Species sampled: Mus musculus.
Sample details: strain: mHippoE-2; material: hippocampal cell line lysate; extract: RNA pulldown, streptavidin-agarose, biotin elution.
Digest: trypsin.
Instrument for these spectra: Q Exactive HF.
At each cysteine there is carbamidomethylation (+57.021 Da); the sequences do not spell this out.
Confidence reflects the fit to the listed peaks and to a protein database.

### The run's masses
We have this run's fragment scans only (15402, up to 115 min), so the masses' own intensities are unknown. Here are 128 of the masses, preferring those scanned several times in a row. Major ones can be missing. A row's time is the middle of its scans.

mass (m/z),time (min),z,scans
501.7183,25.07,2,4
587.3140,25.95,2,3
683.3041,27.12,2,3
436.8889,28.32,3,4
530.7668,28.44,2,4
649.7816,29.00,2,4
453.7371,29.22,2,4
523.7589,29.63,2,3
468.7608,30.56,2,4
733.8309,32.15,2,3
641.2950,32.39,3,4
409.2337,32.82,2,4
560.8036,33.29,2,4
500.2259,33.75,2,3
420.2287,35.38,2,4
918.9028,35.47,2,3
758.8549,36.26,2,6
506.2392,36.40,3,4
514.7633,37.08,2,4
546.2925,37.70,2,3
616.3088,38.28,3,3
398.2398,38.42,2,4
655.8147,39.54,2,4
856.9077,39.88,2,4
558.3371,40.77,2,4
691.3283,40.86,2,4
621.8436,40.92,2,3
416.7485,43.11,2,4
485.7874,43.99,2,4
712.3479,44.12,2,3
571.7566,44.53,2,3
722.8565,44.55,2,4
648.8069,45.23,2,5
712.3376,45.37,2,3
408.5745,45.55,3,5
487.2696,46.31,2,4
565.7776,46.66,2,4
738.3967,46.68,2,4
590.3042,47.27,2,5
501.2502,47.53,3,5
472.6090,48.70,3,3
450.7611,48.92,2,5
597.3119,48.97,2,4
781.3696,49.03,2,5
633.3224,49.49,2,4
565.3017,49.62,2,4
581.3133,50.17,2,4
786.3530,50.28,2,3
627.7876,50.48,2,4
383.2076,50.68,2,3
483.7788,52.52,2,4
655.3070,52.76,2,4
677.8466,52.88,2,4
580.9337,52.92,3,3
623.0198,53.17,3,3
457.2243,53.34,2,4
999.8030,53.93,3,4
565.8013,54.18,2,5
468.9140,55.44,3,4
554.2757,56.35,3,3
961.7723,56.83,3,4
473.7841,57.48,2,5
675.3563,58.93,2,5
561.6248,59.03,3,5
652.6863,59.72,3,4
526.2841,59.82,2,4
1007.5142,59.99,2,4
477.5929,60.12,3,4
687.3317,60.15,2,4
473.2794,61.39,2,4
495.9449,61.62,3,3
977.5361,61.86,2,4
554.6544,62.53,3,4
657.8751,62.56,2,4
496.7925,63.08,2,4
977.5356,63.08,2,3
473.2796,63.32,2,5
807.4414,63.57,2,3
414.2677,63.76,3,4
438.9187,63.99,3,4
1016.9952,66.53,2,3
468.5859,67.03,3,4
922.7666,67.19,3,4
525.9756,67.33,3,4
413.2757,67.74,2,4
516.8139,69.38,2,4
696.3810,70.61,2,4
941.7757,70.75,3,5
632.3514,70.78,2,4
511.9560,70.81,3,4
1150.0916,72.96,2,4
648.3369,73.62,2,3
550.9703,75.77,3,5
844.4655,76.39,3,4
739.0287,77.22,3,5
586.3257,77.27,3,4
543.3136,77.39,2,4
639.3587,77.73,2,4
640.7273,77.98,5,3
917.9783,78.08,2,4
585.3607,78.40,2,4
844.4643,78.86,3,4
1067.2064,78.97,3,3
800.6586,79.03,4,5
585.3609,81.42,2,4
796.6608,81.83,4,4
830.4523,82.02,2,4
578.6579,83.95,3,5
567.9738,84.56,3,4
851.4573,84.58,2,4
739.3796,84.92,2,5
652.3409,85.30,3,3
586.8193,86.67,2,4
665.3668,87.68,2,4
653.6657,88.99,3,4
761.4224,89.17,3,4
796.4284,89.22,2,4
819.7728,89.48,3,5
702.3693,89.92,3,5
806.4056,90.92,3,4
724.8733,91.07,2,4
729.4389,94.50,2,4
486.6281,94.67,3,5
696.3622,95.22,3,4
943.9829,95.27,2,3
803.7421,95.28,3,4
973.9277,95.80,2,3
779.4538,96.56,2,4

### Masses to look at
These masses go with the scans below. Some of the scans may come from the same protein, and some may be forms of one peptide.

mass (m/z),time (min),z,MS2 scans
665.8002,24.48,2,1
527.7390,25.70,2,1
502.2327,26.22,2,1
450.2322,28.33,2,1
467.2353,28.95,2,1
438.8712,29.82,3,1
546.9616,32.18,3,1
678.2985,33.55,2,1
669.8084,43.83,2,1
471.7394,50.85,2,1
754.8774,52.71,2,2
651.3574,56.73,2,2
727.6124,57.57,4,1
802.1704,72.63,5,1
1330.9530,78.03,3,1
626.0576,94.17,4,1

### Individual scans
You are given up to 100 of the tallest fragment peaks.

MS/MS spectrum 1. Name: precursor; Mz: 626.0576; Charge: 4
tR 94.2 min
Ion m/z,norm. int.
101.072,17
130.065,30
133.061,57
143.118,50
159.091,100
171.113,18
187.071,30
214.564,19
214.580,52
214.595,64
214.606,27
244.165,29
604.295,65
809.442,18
Fragment ions:
ion	m/z
y2 +PK	244.165
y6	604.295
b2 +AV	171.113
a2	143.118
internal EG	187.071
imm. Q	101.072
imm. W	159.091
Plausible peptides:
#1 AVEEGELLQDAVGEAWSLGSSEPK - low

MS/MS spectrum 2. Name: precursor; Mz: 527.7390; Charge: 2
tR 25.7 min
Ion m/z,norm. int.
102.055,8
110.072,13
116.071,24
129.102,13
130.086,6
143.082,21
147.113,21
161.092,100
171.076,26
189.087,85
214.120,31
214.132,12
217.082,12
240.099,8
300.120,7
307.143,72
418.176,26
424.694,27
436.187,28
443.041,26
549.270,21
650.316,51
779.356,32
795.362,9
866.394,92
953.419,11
Fragment ions:
ion	m/z
y1 +K	147.113
y2 +C	307.143
y3 +E	436.187
y4 +L	549.270
y5 +T	650.316
y6 +E	779.356
y7 +S	866.394
y8 +S	953.419
b2 +TS	189.087
y1-H2O	129.102
y1-NH3	130.086
y3-H2O	418.176
y7-H2O++	424.694
b2-H2O	171.076
a2	161.092
internal SE	217.082
imm. E	102.055
Plausible peptides:
#1 TSSETLECK - very high

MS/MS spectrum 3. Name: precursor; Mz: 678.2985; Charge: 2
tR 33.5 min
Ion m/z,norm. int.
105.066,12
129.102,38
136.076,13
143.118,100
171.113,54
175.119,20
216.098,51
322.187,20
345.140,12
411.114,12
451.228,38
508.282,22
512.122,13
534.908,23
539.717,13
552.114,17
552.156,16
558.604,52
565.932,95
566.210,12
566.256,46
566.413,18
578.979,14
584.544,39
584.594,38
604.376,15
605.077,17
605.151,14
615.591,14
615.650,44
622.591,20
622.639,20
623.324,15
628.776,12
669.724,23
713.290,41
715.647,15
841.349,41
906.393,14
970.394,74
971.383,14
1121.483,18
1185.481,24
Fragment ions:
ion	m/z
y1 +R	175.119
y2 +F	322.187
y3 +E	451.228
y4 +N[Deamidated]	566.256
y5 +M[Oxidation]	713.290
y6 +Q	841.349
y7 +E	970.394
y9 +SQ	1185.481
b2 +GI	171.113
y7-CH4SO	906.393
y9-CH4SO	1121.483
a2	143.118
internal SQE	345.140
Plausible peptides:
#1 GISQEQM[Oxidation]N[Deamidated]EFR - very high

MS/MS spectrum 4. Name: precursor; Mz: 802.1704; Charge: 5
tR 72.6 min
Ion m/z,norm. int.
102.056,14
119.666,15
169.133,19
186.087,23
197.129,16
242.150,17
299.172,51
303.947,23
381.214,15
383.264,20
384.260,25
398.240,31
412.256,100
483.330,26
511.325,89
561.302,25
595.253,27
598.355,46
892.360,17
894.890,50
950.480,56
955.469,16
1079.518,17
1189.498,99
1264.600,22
Fragment ions:
ion	m/z
y7	892.360
y10 +PEA	1189.498
y10++	595.253
y16++	894.890
b2 +VP	197.129
b9	950.480
b10 +E	1079.518
b12 +GQ	1264.600
a2	169.133
internal VAQ	299.172
imm. E	102.056
Plausible peptides:
#1 VPAEPLDDLEGQPEQTGTLEVPVAQGM[Oxidation]PEATEQDEDR - low

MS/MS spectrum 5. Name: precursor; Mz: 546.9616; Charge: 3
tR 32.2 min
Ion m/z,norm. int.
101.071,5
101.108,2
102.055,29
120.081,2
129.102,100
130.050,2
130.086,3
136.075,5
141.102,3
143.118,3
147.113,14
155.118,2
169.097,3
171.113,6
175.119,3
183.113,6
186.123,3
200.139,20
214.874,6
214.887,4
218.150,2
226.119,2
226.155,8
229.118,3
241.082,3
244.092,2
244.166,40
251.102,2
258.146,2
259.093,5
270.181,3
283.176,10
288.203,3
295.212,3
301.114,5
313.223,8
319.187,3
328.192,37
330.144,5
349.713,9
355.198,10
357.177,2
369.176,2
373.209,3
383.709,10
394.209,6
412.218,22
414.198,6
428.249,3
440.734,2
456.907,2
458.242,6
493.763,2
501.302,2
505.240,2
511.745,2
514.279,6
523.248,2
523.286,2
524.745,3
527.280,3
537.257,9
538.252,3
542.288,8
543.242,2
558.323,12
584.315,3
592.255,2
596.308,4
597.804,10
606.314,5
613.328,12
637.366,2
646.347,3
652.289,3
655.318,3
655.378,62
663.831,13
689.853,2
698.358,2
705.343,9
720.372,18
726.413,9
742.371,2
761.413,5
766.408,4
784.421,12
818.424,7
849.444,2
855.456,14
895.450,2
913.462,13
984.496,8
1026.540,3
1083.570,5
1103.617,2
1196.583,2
Fragment ions:
ion	m/z
y1 +K	147.113
y2 +P	244.166
y3 +E	373.209
y4 +K	501.302
y5 +G	558.323
y6 +P	655.378
y6++	328.192
y7 +E	784.421
y8 +E	913.462
y9 +L	1026.540
y10 +G	1083.570
y10++	542.288
y11++ +Q	606.314
y12++ +D	663.831
y13++ +I	720.372
b2 +AK	200.139
b3 +I	313.223
b4 +D	428.249
b6 +QG	613.328
b7 +L	726.413
b8 +E	855.456
b9 +E	984.496
b13++	698.358
y1-H2O	129.102
y1-NH3	130.086
y2-H2O	226.155
y3-H2O	355.198
y6-H2O	637.366
y6-H2O++	319.187
y7-H2O	766.408
y7-H2O++	383.709
y8-H2O	895.450
y11-NH3++	597.804
y12-NH3++	655.318
b2-NH3	183.113
b3-H2O	295.212
b6-NH3	596.308
internal GL-CO	143.118
internal GL	171.113
internal GK	186.123
internal ID	229.118
internal EE-H2O	241.082
internal DQ	244.092
internal KE	258.146
internal EE	259.093
internal PGK	283.176
internal DQG	301.114
internal IDQ	357.177
internal EPGK	412.218
internal IDQG	414.198
imm. Q	101.071
imm. K	101.108
imm. E	102.055
Plausible peptides:
#1 AKIDQGLEEPGKEPK - very high

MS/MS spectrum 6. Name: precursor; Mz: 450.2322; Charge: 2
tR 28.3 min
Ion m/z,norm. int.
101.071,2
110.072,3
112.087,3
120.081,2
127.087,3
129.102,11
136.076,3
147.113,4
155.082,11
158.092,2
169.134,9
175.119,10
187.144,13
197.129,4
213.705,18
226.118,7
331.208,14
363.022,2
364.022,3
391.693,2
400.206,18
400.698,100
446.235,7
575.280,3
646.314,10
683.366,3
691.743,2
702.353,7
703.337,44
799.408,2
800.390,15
Fragment ions:
ion	m/z
y1 +R	175.119
y6	646.314
y7 +G	703.337
y8 +P	800.390
y8++	400.698
b2 +VP	197.129
y1-NH3	158.092
y8-H2O++	391.693
a2	169.134
internal PG-CO	127.087
internal PG	155.082
imm. R-NH3	112.087
Plausible peptides:
#1 VPGSSPAER - very high

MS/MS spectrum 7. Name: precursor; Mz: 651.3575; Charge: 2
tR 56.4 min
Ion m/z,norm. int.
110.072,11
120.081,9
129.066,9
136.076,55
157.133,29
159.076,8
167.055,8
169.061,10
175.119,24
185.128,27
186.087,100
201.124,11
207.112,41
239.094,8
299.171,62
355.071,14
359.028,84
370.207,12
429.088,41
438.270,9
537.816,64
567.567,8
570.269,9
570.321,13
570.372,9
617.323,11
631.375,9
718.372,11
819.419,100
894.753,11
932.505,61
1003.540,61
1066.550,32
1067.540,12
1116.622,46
Fragment ions:
ion	m/z
y1 +R	175.119
y5	617.323
y6 +T	718.372
y7 +T	819.419
y8 +L	932.505
y9 +A	1003.540
y10 +L	1116.622
b2 +GQ	186.087
b3 +L	299.171
b4 +A	370.207
b2-NH3	169.061
internal LA-CO	157.133
internal LA	185.128
Plausible peptides:
#1 GQLALTTAELER - very high

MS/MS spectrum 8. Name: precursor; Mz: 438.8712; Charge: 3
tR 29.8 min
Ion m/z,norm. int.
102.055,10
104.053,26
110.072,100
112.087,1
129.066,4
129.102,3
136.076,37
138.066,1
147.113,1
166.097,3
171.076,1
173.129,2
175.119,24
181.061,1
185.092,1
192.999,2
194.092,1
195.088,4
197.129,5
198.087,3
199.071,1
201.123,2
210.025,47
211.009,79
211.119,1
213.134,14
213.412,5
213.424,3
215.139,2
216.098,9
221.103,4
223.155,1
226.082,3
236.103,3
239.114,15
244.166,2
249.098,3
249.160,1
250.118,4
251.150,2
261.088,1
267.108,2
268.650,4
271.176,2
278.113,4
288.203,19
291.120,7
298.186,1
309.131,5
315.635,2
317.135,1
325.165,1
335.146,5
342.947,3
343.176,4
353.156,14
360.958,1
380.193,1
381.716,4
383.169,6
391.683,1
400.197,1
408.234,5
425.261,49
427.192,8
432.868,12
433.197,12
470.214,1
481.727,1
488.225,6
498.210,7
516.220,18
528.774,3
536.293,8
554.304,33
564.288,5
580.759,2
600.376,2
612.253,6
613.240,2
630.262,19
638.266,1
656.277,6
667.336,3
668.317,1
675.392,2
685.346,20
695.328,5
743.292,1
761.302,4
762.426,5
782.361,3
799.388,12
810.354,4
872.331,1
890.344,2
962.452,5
Fragment ions:
ion	m/z
y1 +R	175.119
y2 +I	288.203
y3 +H	425.261
y3++	213.134
y4 +E	554.304
y5 +M	685.346
y5++	343.176
y6 +N	799.388
y6++	400.197
y7 +Y	962.452
y7++	481.727
b2 +HT	239.114
b3 +N	353.156
b4 +Y	516.220
b5 +N	630.262
b5++	315.635
b6 +M	761.302
b7 +E	890.344
y2-NH3	271.176
y3-NH3	408.234
y4-H2O	536.293
y4-H2O++	268.650
y5-H2O	667.336
y5-NH3	668.317
y6-NH3	782.361
y6-NH3++	391.683
y9-NH3++	580.759
b2-H2O	221.103
b3-H2O	335.146
b4-H2O	498.210
b5-H2O	612.253
b5-NH3	613.240
b6-H2O	743.292
b7-H2O	872.331
a2	211.119
a3	325.165
a4	488.225
precursor-H2O+++	432.868
precursor-NH3+++	433.197
internal TN-H2O	198.087
internal TN	216.098
internal HI-CO	223.155
internal EH-H2O	249.098
internal NY-CO	250.118
internal HI	251.150
internal ME	261.088
internal EH	267.108
internal NY	278.113
internal EHI	380.193
imm. E	102.055
imm. M	104.053
imm. H	110.072
imm. R-NH3	112.087
imm. Y	136.076
Plausible peptides:
#1 HTNYNMEHIR - very high

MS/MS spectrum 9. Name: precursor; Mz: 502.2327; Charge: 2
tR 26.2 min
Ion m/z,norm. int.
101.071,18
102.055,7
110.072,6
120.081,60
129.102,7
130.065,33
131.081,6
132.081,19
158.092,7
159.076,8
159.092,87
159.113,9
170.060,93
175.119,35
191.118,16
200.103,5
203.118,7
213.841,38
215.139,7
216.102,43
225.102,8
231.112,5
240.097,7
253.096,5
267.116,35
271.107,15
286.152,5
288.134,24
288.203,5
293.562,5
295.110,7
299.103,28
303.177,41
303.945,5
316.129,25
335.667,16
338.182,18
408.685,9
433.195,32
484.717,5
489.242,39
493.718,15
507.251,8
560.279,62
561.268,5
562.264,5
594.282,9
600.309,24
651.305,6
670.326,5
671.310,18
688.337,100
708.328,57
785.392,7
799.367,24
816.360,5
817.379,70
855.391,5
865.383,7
Fragment ions:
ion	m/z
y1 +R	175.119
y2 +Q	303.177
y4 +GE	489.242
y5 +A	560.279
y6 +Q	688.337
y7 +E	817.379
b2 +WE	316.129
y1-NH3	158.092
y2-NH3	286.152
y6-H2O	670.326
y6-NH3	671.310
y6-H2O++	335.667
y7-H2O	799.367
a2	288.134
precursor-NH3++	493.718
internal QA	200.103
imm. Q	101.071
imm. E	102.055
imm. W	159.092
Plausible peptides:
#1 WEQAGEQR - very high
Probable co-eluting peptide: M[Oxidation]FGGSGTSSR/2 at m/z 501.72, with b2 295.110, y5 507.251, y6 594.282, y7 651.305, y8 708.328, y9 855.391

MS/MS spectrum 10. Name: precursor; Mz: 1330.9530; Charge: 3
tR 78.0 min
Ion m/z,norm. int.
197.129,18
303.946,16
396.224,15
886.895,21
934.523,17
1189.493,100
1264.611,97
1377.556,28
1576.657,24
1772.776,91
Fragment ions:
ion	m/z
y10	1189.493
y12 +GM	1377.556
y14 +AQ	1576.657
y16 +PV	1772.776
y16++	886.895
b2 +VP	197.129
b12	1264.611
internal PVAQ	396.224
Plausible peptides:
#1 VPAEPLDDLEGQPEQTGTLEVPVAQGMPEATEQDEDR - low

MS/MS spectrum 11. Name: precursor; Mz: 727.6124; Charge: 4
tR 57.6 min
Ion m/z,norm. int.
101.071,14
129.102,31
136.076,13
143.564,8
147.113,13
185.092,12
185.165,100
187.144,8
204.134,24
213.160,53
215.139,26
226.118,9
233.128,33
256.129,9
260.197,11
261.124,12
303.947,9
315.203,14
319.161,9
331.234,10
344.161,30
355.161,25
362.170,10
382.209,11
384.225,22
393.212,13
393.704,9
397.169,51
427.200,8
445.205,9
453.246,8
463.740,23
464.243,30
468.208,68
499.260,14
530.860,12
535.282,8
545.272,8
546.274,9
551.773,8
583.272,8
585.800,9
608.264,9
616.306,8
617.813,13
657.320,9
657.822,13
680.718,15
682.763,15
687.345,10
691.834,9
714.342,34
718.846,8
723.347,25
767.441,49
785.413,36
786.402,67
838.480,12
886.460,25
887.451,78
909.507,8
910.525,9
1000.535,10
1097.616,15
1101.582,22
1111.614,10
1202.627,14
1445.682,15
Fragment ions:
ion	m/z
y1 +K	147.113
y2 +G	204.134
y3 +N[Deamidated]	319.161
y7	786.402
y7++	393.704
y8 +T	887.451
y9 +I	1000.535
y10 +T	1101.582
y11 +T	1202.627
b2 +IV	213.160
b9++	551.773
b13	1445.682
b13++	723.347
y1-H2O	129.102
b12-H2O++	657.320
b13-H2O++	714.342
a2	185.165
internal PYT-H2O	344.161
internal PQE	355.161
internal PYT	362.170
internal PQEIN[Deamidated]	583.272
imm. Q	101.071
imm. Y	136.076
b12-H2O++ isotope	657.822
Plausible peptides:
#1 IVQTYHVNM[Oxidation]AGTNPYTTITPQEIN[Deamidated]GK - high

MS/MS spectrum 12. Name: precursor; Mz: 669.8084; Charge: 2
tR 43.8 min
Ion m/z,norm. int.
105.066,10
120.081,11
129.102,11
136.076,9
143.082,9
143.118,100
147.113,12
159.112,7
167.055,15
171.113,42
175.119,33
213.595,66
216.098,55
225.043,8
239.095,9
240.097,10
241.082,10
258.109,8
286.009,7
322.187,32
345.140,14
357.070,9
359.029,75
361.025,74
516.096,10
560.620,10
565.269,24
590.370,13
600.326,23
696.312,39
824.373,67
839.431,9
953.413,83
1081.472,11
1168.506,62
Compared with scan 3, the neutral mass is about 16.98 Da lighter. Shared peaks include that scan's b2, y1 and y2. Shifted by that mass: that scan's y5 to 696.312, y6 to 824.373, y7 to 953.413, y9 to 1168.506.
Fragment ions:
ion	m/z
y1 +R	175.119
y2 +F	322.187
y4 +NE	565.269
y5 +M	696.312
y6 +Q	824.373
y7 +E	953.413
y8 +Q	1081.472
y9 +S	1168.506
b2 +GI	171.113
a2	143.118
internal SQ	216.098
internal QE-H2O	240.097
internal QE	258.109
internal SQE	345.140
imm. F	120.081
Plausible peptides:
#1 GISQEQMNEFR - very high

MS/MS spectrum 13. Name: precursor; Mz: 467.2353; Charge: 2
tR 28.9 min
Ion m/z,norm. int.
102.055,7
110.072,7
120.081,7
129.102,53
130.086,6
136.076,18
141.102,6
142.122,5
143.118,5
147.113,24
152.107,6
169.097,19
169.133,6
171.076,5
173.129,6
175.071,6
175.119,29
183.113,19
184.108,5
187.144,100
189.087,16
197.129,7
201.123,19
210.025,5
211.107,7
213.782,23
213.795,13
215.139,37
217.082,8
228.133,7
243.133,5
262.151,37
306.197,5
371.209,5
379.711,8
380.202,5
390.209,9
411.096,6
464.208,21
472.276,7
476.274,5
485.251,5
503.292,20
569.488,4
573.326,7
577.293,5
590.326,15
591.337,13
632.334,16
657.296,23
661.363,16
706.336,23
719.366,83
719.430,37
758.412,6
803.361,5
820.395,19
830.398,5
Fragment ions:
ion	m/z
y1 +R	175.119
y2 +S	262.151
y4 +SD	464.208
y5 +L	577.293
y6 +E	706.336
b2 +IN	228.133
b2-NH3	211.107
imm. E	102.055
Plausible peptides:
#1 INELSDSR - very high

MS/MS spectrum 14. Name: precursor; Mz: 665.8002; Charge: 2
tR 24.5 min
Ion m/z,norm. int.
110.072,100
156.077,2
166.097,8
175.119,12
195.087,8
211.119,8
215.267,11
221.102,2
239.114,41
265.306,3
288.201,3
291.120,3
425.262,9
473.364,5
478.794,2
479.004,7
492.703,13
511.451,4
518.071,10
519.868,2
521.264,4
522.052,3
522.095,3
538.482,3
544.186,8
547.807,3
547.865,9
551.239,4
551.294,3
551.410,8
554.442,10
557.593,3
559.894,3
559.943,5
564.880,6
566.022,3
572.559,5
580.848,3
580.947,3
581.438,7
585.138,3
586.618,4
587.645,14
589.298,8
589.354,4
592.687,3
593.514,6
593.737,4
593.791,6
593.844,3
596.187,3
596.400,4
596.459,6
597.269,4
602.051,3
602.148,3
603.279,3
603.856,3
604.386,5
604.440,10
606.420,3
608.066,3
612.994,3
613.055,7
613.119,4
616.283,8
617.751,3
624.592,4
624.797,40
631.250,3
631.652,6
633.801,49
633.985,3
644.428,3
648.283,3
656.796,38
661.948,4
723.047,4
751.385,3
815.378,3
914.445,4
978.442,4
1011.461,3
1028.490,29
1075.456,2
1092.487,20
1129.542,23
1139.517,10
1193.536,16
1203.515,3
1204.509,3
Relative to scan 8, this peptide measures about 15.99 Da heavier. Recurring here: scan 8's b2, y1, y2 and y3. Moved by the same mass: that scan's y6 to 815.378, y7 to 978.442.
Fragment ions:
ion	m/z
y1 +R	175.119
y2 +I	288.201
y3 +H	425.262
y6 +NM[Oxidation]E	815.378
y7 +Y	978.442
y8 +N	1092.487
y9 +T	1193.536
y9++	597.269
b2 +HT	239.114
y6-CH4SO	751.385
y7-CH4SO	914.445
y8-CH4SO	1028.490
y8-NH3	1075.456
y9-CH4SO	1129.542
b2-H2O	221.102
a2	211.119
precursor-CH4SO++	633.801
precursor-H2O++	656.796
imm. H	110.072
Plausible peptides:
#1 HTNYNM[Oxidation]EHIR - very high

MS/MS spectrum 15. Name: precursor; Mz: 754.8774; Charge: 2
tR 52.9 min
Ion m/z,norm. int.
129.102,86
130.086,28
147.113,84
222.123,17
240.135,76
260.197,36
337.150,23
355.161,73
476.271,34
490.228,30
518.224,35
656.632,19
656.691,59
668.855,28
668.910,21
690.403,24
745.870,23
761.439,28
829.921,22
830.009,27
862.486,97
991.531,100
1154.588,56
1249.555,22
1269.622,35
Fragment ions:
ion	m/z
y1 +K	147.113
y2 +I	260.197
y4 +SE	476.271
y6 +TL	690.403
y7 +A	761.439
y8 +T	862.486
y9 +E	991.531
y10 +Y	1154.588
y11 +D	1269.622
b2 +[Gln->pyro-Glu]-QK	240.135
b3 +D	355.161
b4 +Y	518.224
b11	1249.555
y1-H2O	129.102
y1-NH3	130.086
b2-H2O	222.123
b3-H2O	337.150
a4	490.228
precursor-H2O++	745.870
Plausible peptides:
#1 [Gln->pyro-Glu]-QKDYETATLSEIK - very high

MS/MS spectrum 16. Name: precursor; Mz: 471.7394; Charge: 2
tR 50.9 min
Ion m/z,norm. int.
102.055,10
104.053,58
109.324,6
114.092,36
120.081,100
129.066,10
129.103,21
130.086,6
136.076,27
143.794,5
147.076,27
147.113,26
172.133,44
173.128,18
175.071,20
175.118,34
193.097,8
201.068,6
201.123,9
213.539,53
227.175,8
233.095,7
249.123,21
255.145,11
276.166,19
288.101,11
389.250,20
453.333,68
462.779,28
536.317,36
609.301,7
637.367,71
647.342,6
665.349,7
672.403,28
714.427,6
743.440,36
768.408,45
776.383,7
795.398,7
Fragment ions:
ion	m/z
y1 +R	175.118
y2 +T	276.166
y3 +L	389.250
y4 +F	536.317
y5 +T	637.367
y6 +M	768.408
b2 +SS	175.071
b3-H2O	288.101
a2	147.076
internal MT	233.095
internal TF	249.123
imm. M	104.053
imm. F	120.081
Plausible peptides:
#1 SSMTFLTR - very high

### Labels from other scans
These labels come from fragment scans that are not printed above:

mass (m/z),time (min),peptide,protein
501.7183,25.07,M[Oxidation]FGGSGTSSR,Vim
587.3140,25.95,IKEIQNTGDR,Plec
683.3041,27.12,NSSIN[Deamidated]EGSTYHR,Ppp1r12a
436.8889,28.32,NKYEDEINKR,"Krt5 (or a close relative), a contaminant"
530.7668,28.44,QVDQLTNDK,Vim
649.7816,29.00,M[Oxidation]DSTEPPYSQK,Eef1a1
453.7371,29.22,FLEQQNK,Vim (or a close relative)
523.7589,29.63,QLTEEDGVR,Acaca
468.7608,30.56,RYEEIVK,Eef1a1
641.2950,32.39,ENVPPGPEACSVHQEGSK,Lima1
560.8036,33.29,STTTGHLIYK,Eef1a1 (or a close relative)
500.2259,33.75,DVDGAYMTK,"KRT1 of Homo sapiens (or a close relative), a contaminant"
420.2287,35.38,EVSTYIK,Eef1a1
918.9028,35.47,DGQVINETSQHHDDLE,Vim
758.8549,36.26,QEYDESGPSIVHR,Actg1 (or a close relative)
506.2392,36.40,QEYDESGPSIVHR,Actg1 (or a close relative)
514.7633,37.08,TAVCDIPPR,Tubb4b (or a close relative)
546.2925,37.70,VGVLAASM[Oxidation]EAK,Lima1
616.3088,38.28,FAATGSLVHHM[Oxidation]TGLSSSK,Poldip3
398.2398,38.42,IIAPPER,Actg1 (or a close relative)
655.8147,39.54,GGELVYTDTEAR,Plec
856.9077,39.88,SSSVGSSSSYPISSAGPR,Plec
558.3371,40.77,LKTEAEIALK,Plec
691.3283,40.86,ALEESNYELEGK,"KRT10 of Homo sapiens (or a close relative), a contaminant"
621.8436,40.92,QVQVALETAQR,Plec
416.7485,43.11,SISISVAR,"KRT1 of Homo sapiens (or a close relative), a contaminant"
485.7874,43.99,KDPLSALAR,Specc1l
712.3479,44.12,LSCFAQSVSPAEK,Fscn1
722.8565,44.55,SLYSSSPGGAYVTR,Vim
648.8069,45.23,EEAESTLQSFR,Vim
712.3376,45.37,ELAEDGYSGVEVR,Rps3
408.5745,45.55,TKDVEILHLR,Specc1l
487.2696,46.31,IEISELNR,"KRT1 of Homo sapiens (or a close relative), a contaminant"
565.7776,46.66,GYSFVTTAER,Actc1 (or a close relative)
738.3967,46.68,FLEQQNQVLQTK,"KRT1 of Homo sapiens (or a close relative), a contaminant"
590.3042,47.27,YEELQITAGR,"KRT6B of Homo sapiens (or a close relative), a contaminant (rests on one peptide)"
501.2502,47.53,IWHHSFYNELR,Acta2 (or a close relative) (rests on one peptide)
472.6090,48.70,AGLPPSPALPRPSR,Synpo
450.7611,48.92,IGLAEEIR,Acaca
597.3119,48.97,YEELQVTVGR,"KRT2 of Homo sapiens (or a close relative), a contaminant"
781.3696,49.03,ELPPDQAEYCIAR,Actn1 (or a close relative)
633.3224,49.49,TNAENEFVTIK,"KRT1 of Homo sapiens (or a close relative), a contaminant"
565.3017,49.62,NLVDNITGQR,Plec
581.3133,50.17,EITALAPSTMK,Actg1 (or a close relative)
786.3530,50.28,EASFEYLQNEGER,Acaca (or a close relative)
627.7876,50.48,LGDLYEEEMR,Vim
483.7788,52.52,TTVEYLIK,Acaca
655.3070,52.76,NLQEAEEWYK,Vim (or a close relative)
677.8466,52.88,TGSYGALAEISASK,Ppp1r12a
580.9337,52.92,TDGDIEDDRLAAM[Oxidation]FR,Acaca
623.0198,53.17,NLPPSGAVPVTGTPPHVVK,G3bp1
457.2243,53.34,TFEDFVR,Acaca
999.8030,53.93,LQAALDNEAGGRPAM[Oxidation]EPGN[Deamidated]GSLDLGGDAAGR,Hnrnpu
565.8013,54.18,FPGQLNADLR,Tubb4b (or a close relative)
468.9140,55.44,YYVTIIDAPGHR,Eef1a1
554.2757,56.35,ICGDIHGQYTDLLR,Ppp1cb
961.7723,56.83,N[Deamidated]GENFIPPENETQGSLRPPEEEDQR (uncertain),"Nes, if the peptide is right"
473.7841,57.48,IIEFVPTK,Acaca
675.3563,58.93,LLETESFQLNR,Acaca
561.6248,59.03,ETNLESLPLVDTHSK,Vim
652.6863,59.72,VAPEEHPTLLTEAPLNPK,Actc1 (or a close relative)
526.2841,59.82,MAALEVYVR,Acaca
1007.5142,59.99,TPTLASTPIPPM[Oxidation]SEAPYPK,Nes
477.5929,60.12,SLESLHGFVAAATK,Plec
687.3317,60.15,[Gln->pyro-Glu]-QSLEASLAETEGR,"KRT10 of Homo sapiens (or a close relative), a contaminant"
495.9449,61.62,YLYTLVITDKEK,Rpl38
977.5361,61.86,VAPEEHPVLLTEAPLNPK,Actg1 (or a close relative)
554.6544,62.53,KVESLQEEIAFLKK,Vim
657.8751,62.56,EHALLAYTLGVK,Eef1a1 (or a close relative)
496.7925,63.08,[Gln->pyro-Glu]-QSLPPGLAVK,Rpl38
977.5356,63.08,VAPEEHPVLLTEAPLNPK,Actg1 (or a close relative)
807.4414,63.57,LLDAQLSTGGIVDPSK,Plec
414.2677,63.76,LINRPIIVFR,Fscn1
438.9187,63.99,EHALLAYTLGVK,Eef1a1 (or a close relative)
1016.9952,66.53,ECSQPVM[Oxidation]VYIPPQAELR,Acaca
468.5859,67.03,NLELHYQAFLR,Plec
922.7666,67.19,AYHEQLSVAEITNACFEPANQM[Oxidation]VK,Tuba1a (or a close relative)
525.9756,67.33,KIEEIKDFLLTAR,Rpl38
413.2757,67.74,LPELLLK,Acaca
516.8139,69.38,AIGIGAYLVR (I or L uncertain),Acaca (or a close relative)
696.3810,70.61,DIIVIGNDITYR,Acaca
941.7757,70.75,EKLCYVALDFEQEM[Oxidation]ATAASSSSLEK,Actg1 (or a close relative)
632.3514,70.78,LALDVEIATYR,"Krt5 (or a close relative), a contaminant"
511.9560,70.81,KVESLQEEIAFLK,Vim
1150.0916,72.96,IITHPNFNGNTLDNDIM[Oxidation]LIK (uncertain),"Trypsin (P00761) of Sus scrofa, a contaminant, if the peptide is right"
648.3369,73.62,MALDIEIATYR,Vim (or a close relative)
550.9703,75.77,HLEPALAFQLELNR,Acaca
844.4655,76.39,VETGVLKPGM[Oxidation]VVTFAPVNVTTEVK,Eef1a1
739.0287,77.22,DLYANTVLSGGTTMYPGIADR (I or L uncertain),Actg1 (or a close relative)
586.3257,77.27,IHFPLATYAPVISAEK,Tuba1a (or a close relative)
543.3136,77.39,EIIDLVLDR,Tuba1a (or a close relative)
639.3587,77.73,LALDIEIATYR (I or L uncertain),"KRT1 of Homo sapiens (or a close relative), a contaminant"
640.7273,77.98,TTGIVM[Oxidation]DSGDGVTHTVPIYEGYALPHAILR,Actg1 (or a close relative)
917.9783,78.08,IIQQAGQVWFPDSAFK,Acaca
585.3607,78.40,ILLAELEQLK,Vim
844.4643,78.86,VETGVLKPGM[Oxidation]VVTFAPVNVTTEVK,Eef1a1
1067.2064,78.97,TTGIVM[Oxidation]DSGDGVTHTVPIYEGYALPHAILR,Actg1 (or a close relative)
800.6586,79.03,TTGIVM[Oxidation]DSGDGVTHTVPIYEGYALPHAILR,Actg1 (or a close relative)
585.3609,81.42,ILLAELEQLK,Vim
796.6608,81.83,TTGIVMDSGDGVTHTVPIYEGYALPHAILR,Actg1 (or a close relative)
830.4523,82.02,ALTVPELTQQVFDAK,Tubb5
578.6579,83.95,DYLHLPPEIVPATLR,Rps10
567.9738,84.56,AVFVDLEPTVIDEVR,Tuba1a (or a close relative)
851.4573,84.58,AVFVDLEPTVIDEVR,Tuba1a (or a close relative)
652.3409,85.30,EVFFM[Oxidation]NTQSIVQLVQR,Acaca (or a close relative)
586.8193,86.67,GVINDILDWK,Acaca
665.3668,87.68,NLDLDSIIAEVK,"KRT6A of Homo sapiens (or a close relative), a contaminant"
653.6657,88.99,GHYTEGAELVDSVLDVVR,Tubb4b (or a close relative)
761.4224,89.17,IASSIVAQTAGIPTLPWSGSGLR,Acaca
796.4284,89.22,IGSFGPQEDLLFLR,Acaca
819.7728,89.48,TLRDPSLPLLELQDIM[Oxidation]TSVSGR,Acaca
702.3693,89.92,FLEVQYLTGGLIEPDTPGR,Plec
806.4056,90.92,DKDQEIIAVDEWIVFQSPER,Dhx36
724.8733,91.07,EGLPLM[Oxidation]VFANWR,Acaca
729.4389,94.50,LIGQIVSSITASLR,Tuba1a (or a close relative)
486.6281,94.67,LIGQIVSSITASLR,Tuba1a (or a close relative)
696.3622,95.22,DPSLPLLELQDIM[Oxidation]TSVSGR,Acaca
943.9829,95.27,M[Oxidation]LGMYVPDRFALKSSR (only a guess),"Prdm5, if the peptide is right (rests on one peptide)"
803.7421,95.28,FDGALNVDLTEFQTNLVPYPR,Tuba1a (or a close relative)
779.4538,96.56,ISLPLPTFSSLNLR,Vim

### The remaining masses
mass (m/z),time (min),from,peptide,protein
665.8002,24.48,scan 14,HTNYNM[Oxidation]EHIR,Actn1
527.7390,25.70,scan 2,TSSETLECK,Nes
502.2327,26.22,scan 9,WEQAGEQR,Nes
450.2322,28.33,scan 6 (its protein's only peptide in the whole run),VPGSSPAER,"Predicted gene, 21025 (A0ABA7IXD5) (rests on one peptide)"
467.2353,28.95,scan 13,INELSDSR,Cenpe
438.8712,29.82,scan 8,HTNYNMEHIR,Actn1
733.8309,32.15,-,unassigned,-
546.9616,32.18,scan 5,AKIDQGLEEPGKEPK,Nes
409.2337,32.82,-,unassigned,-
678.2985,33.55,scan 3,GISQEQM[Oxidation]N[Deamidated]EFR,Actn1
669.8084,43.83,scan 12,GISQEQMNEFR,Actn1
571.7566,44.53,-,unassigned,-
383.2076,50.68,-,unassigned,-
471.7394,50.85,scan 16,SSMTFLTR,Rtcb
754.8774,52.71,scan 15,[Gln->pyro-Glu]-QKDYETATLSEIK,Actn1
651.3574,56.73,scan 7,GQLALTTAELER,Cenpe
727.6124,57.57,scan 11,IVQTYHVNM[Oxidation]AGTNPYTTITPQEIN[Deamidated]GK,Actn1
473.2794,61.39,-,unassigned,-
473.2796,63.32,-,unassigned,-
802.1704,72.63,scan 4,VPAEPLDDLEGQPEQTGTLEVPVAQGM[Oxidation]PEATEQDEDR (uncertain),"Nes, if the peptide is right"
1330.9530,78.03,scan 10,VPAEPLDDLEGQPEQTGTLEVPVAQGMPEATEQDEDR (uncertain),"Nes, if the peptide is right"
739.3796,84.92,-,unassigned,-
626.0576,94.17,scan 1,AVEEGELLQDAVGEAWSLGSSEPK (uncertain),"Nes, if the peptide is right"
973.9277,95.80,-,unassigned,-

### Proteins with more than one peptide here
- Scans 2, 5 and 9: 3 peptides of Nestin (Nes, Q6P5H2). These scans cover residues 1388-1402, 1417-1425 and 1568-1575 of its 1864 residues. Scans 1, 4 and 10 may belong here too.
- Scans 3, 8, 11, 12, 14 and 15: 4 peptides of Alpha-actinin-1 (Actn1, Q7TPR4). These scans cover residues 419-431, 578-603, 705-714 and 742-752 of its 892 residues.
- Scans 7 and 13: 2 peptides of Centromere-associated protein E (Cenpe, Q6RT24). These scans cover residues 658-665 and 1413-1424 of its 2474 residues.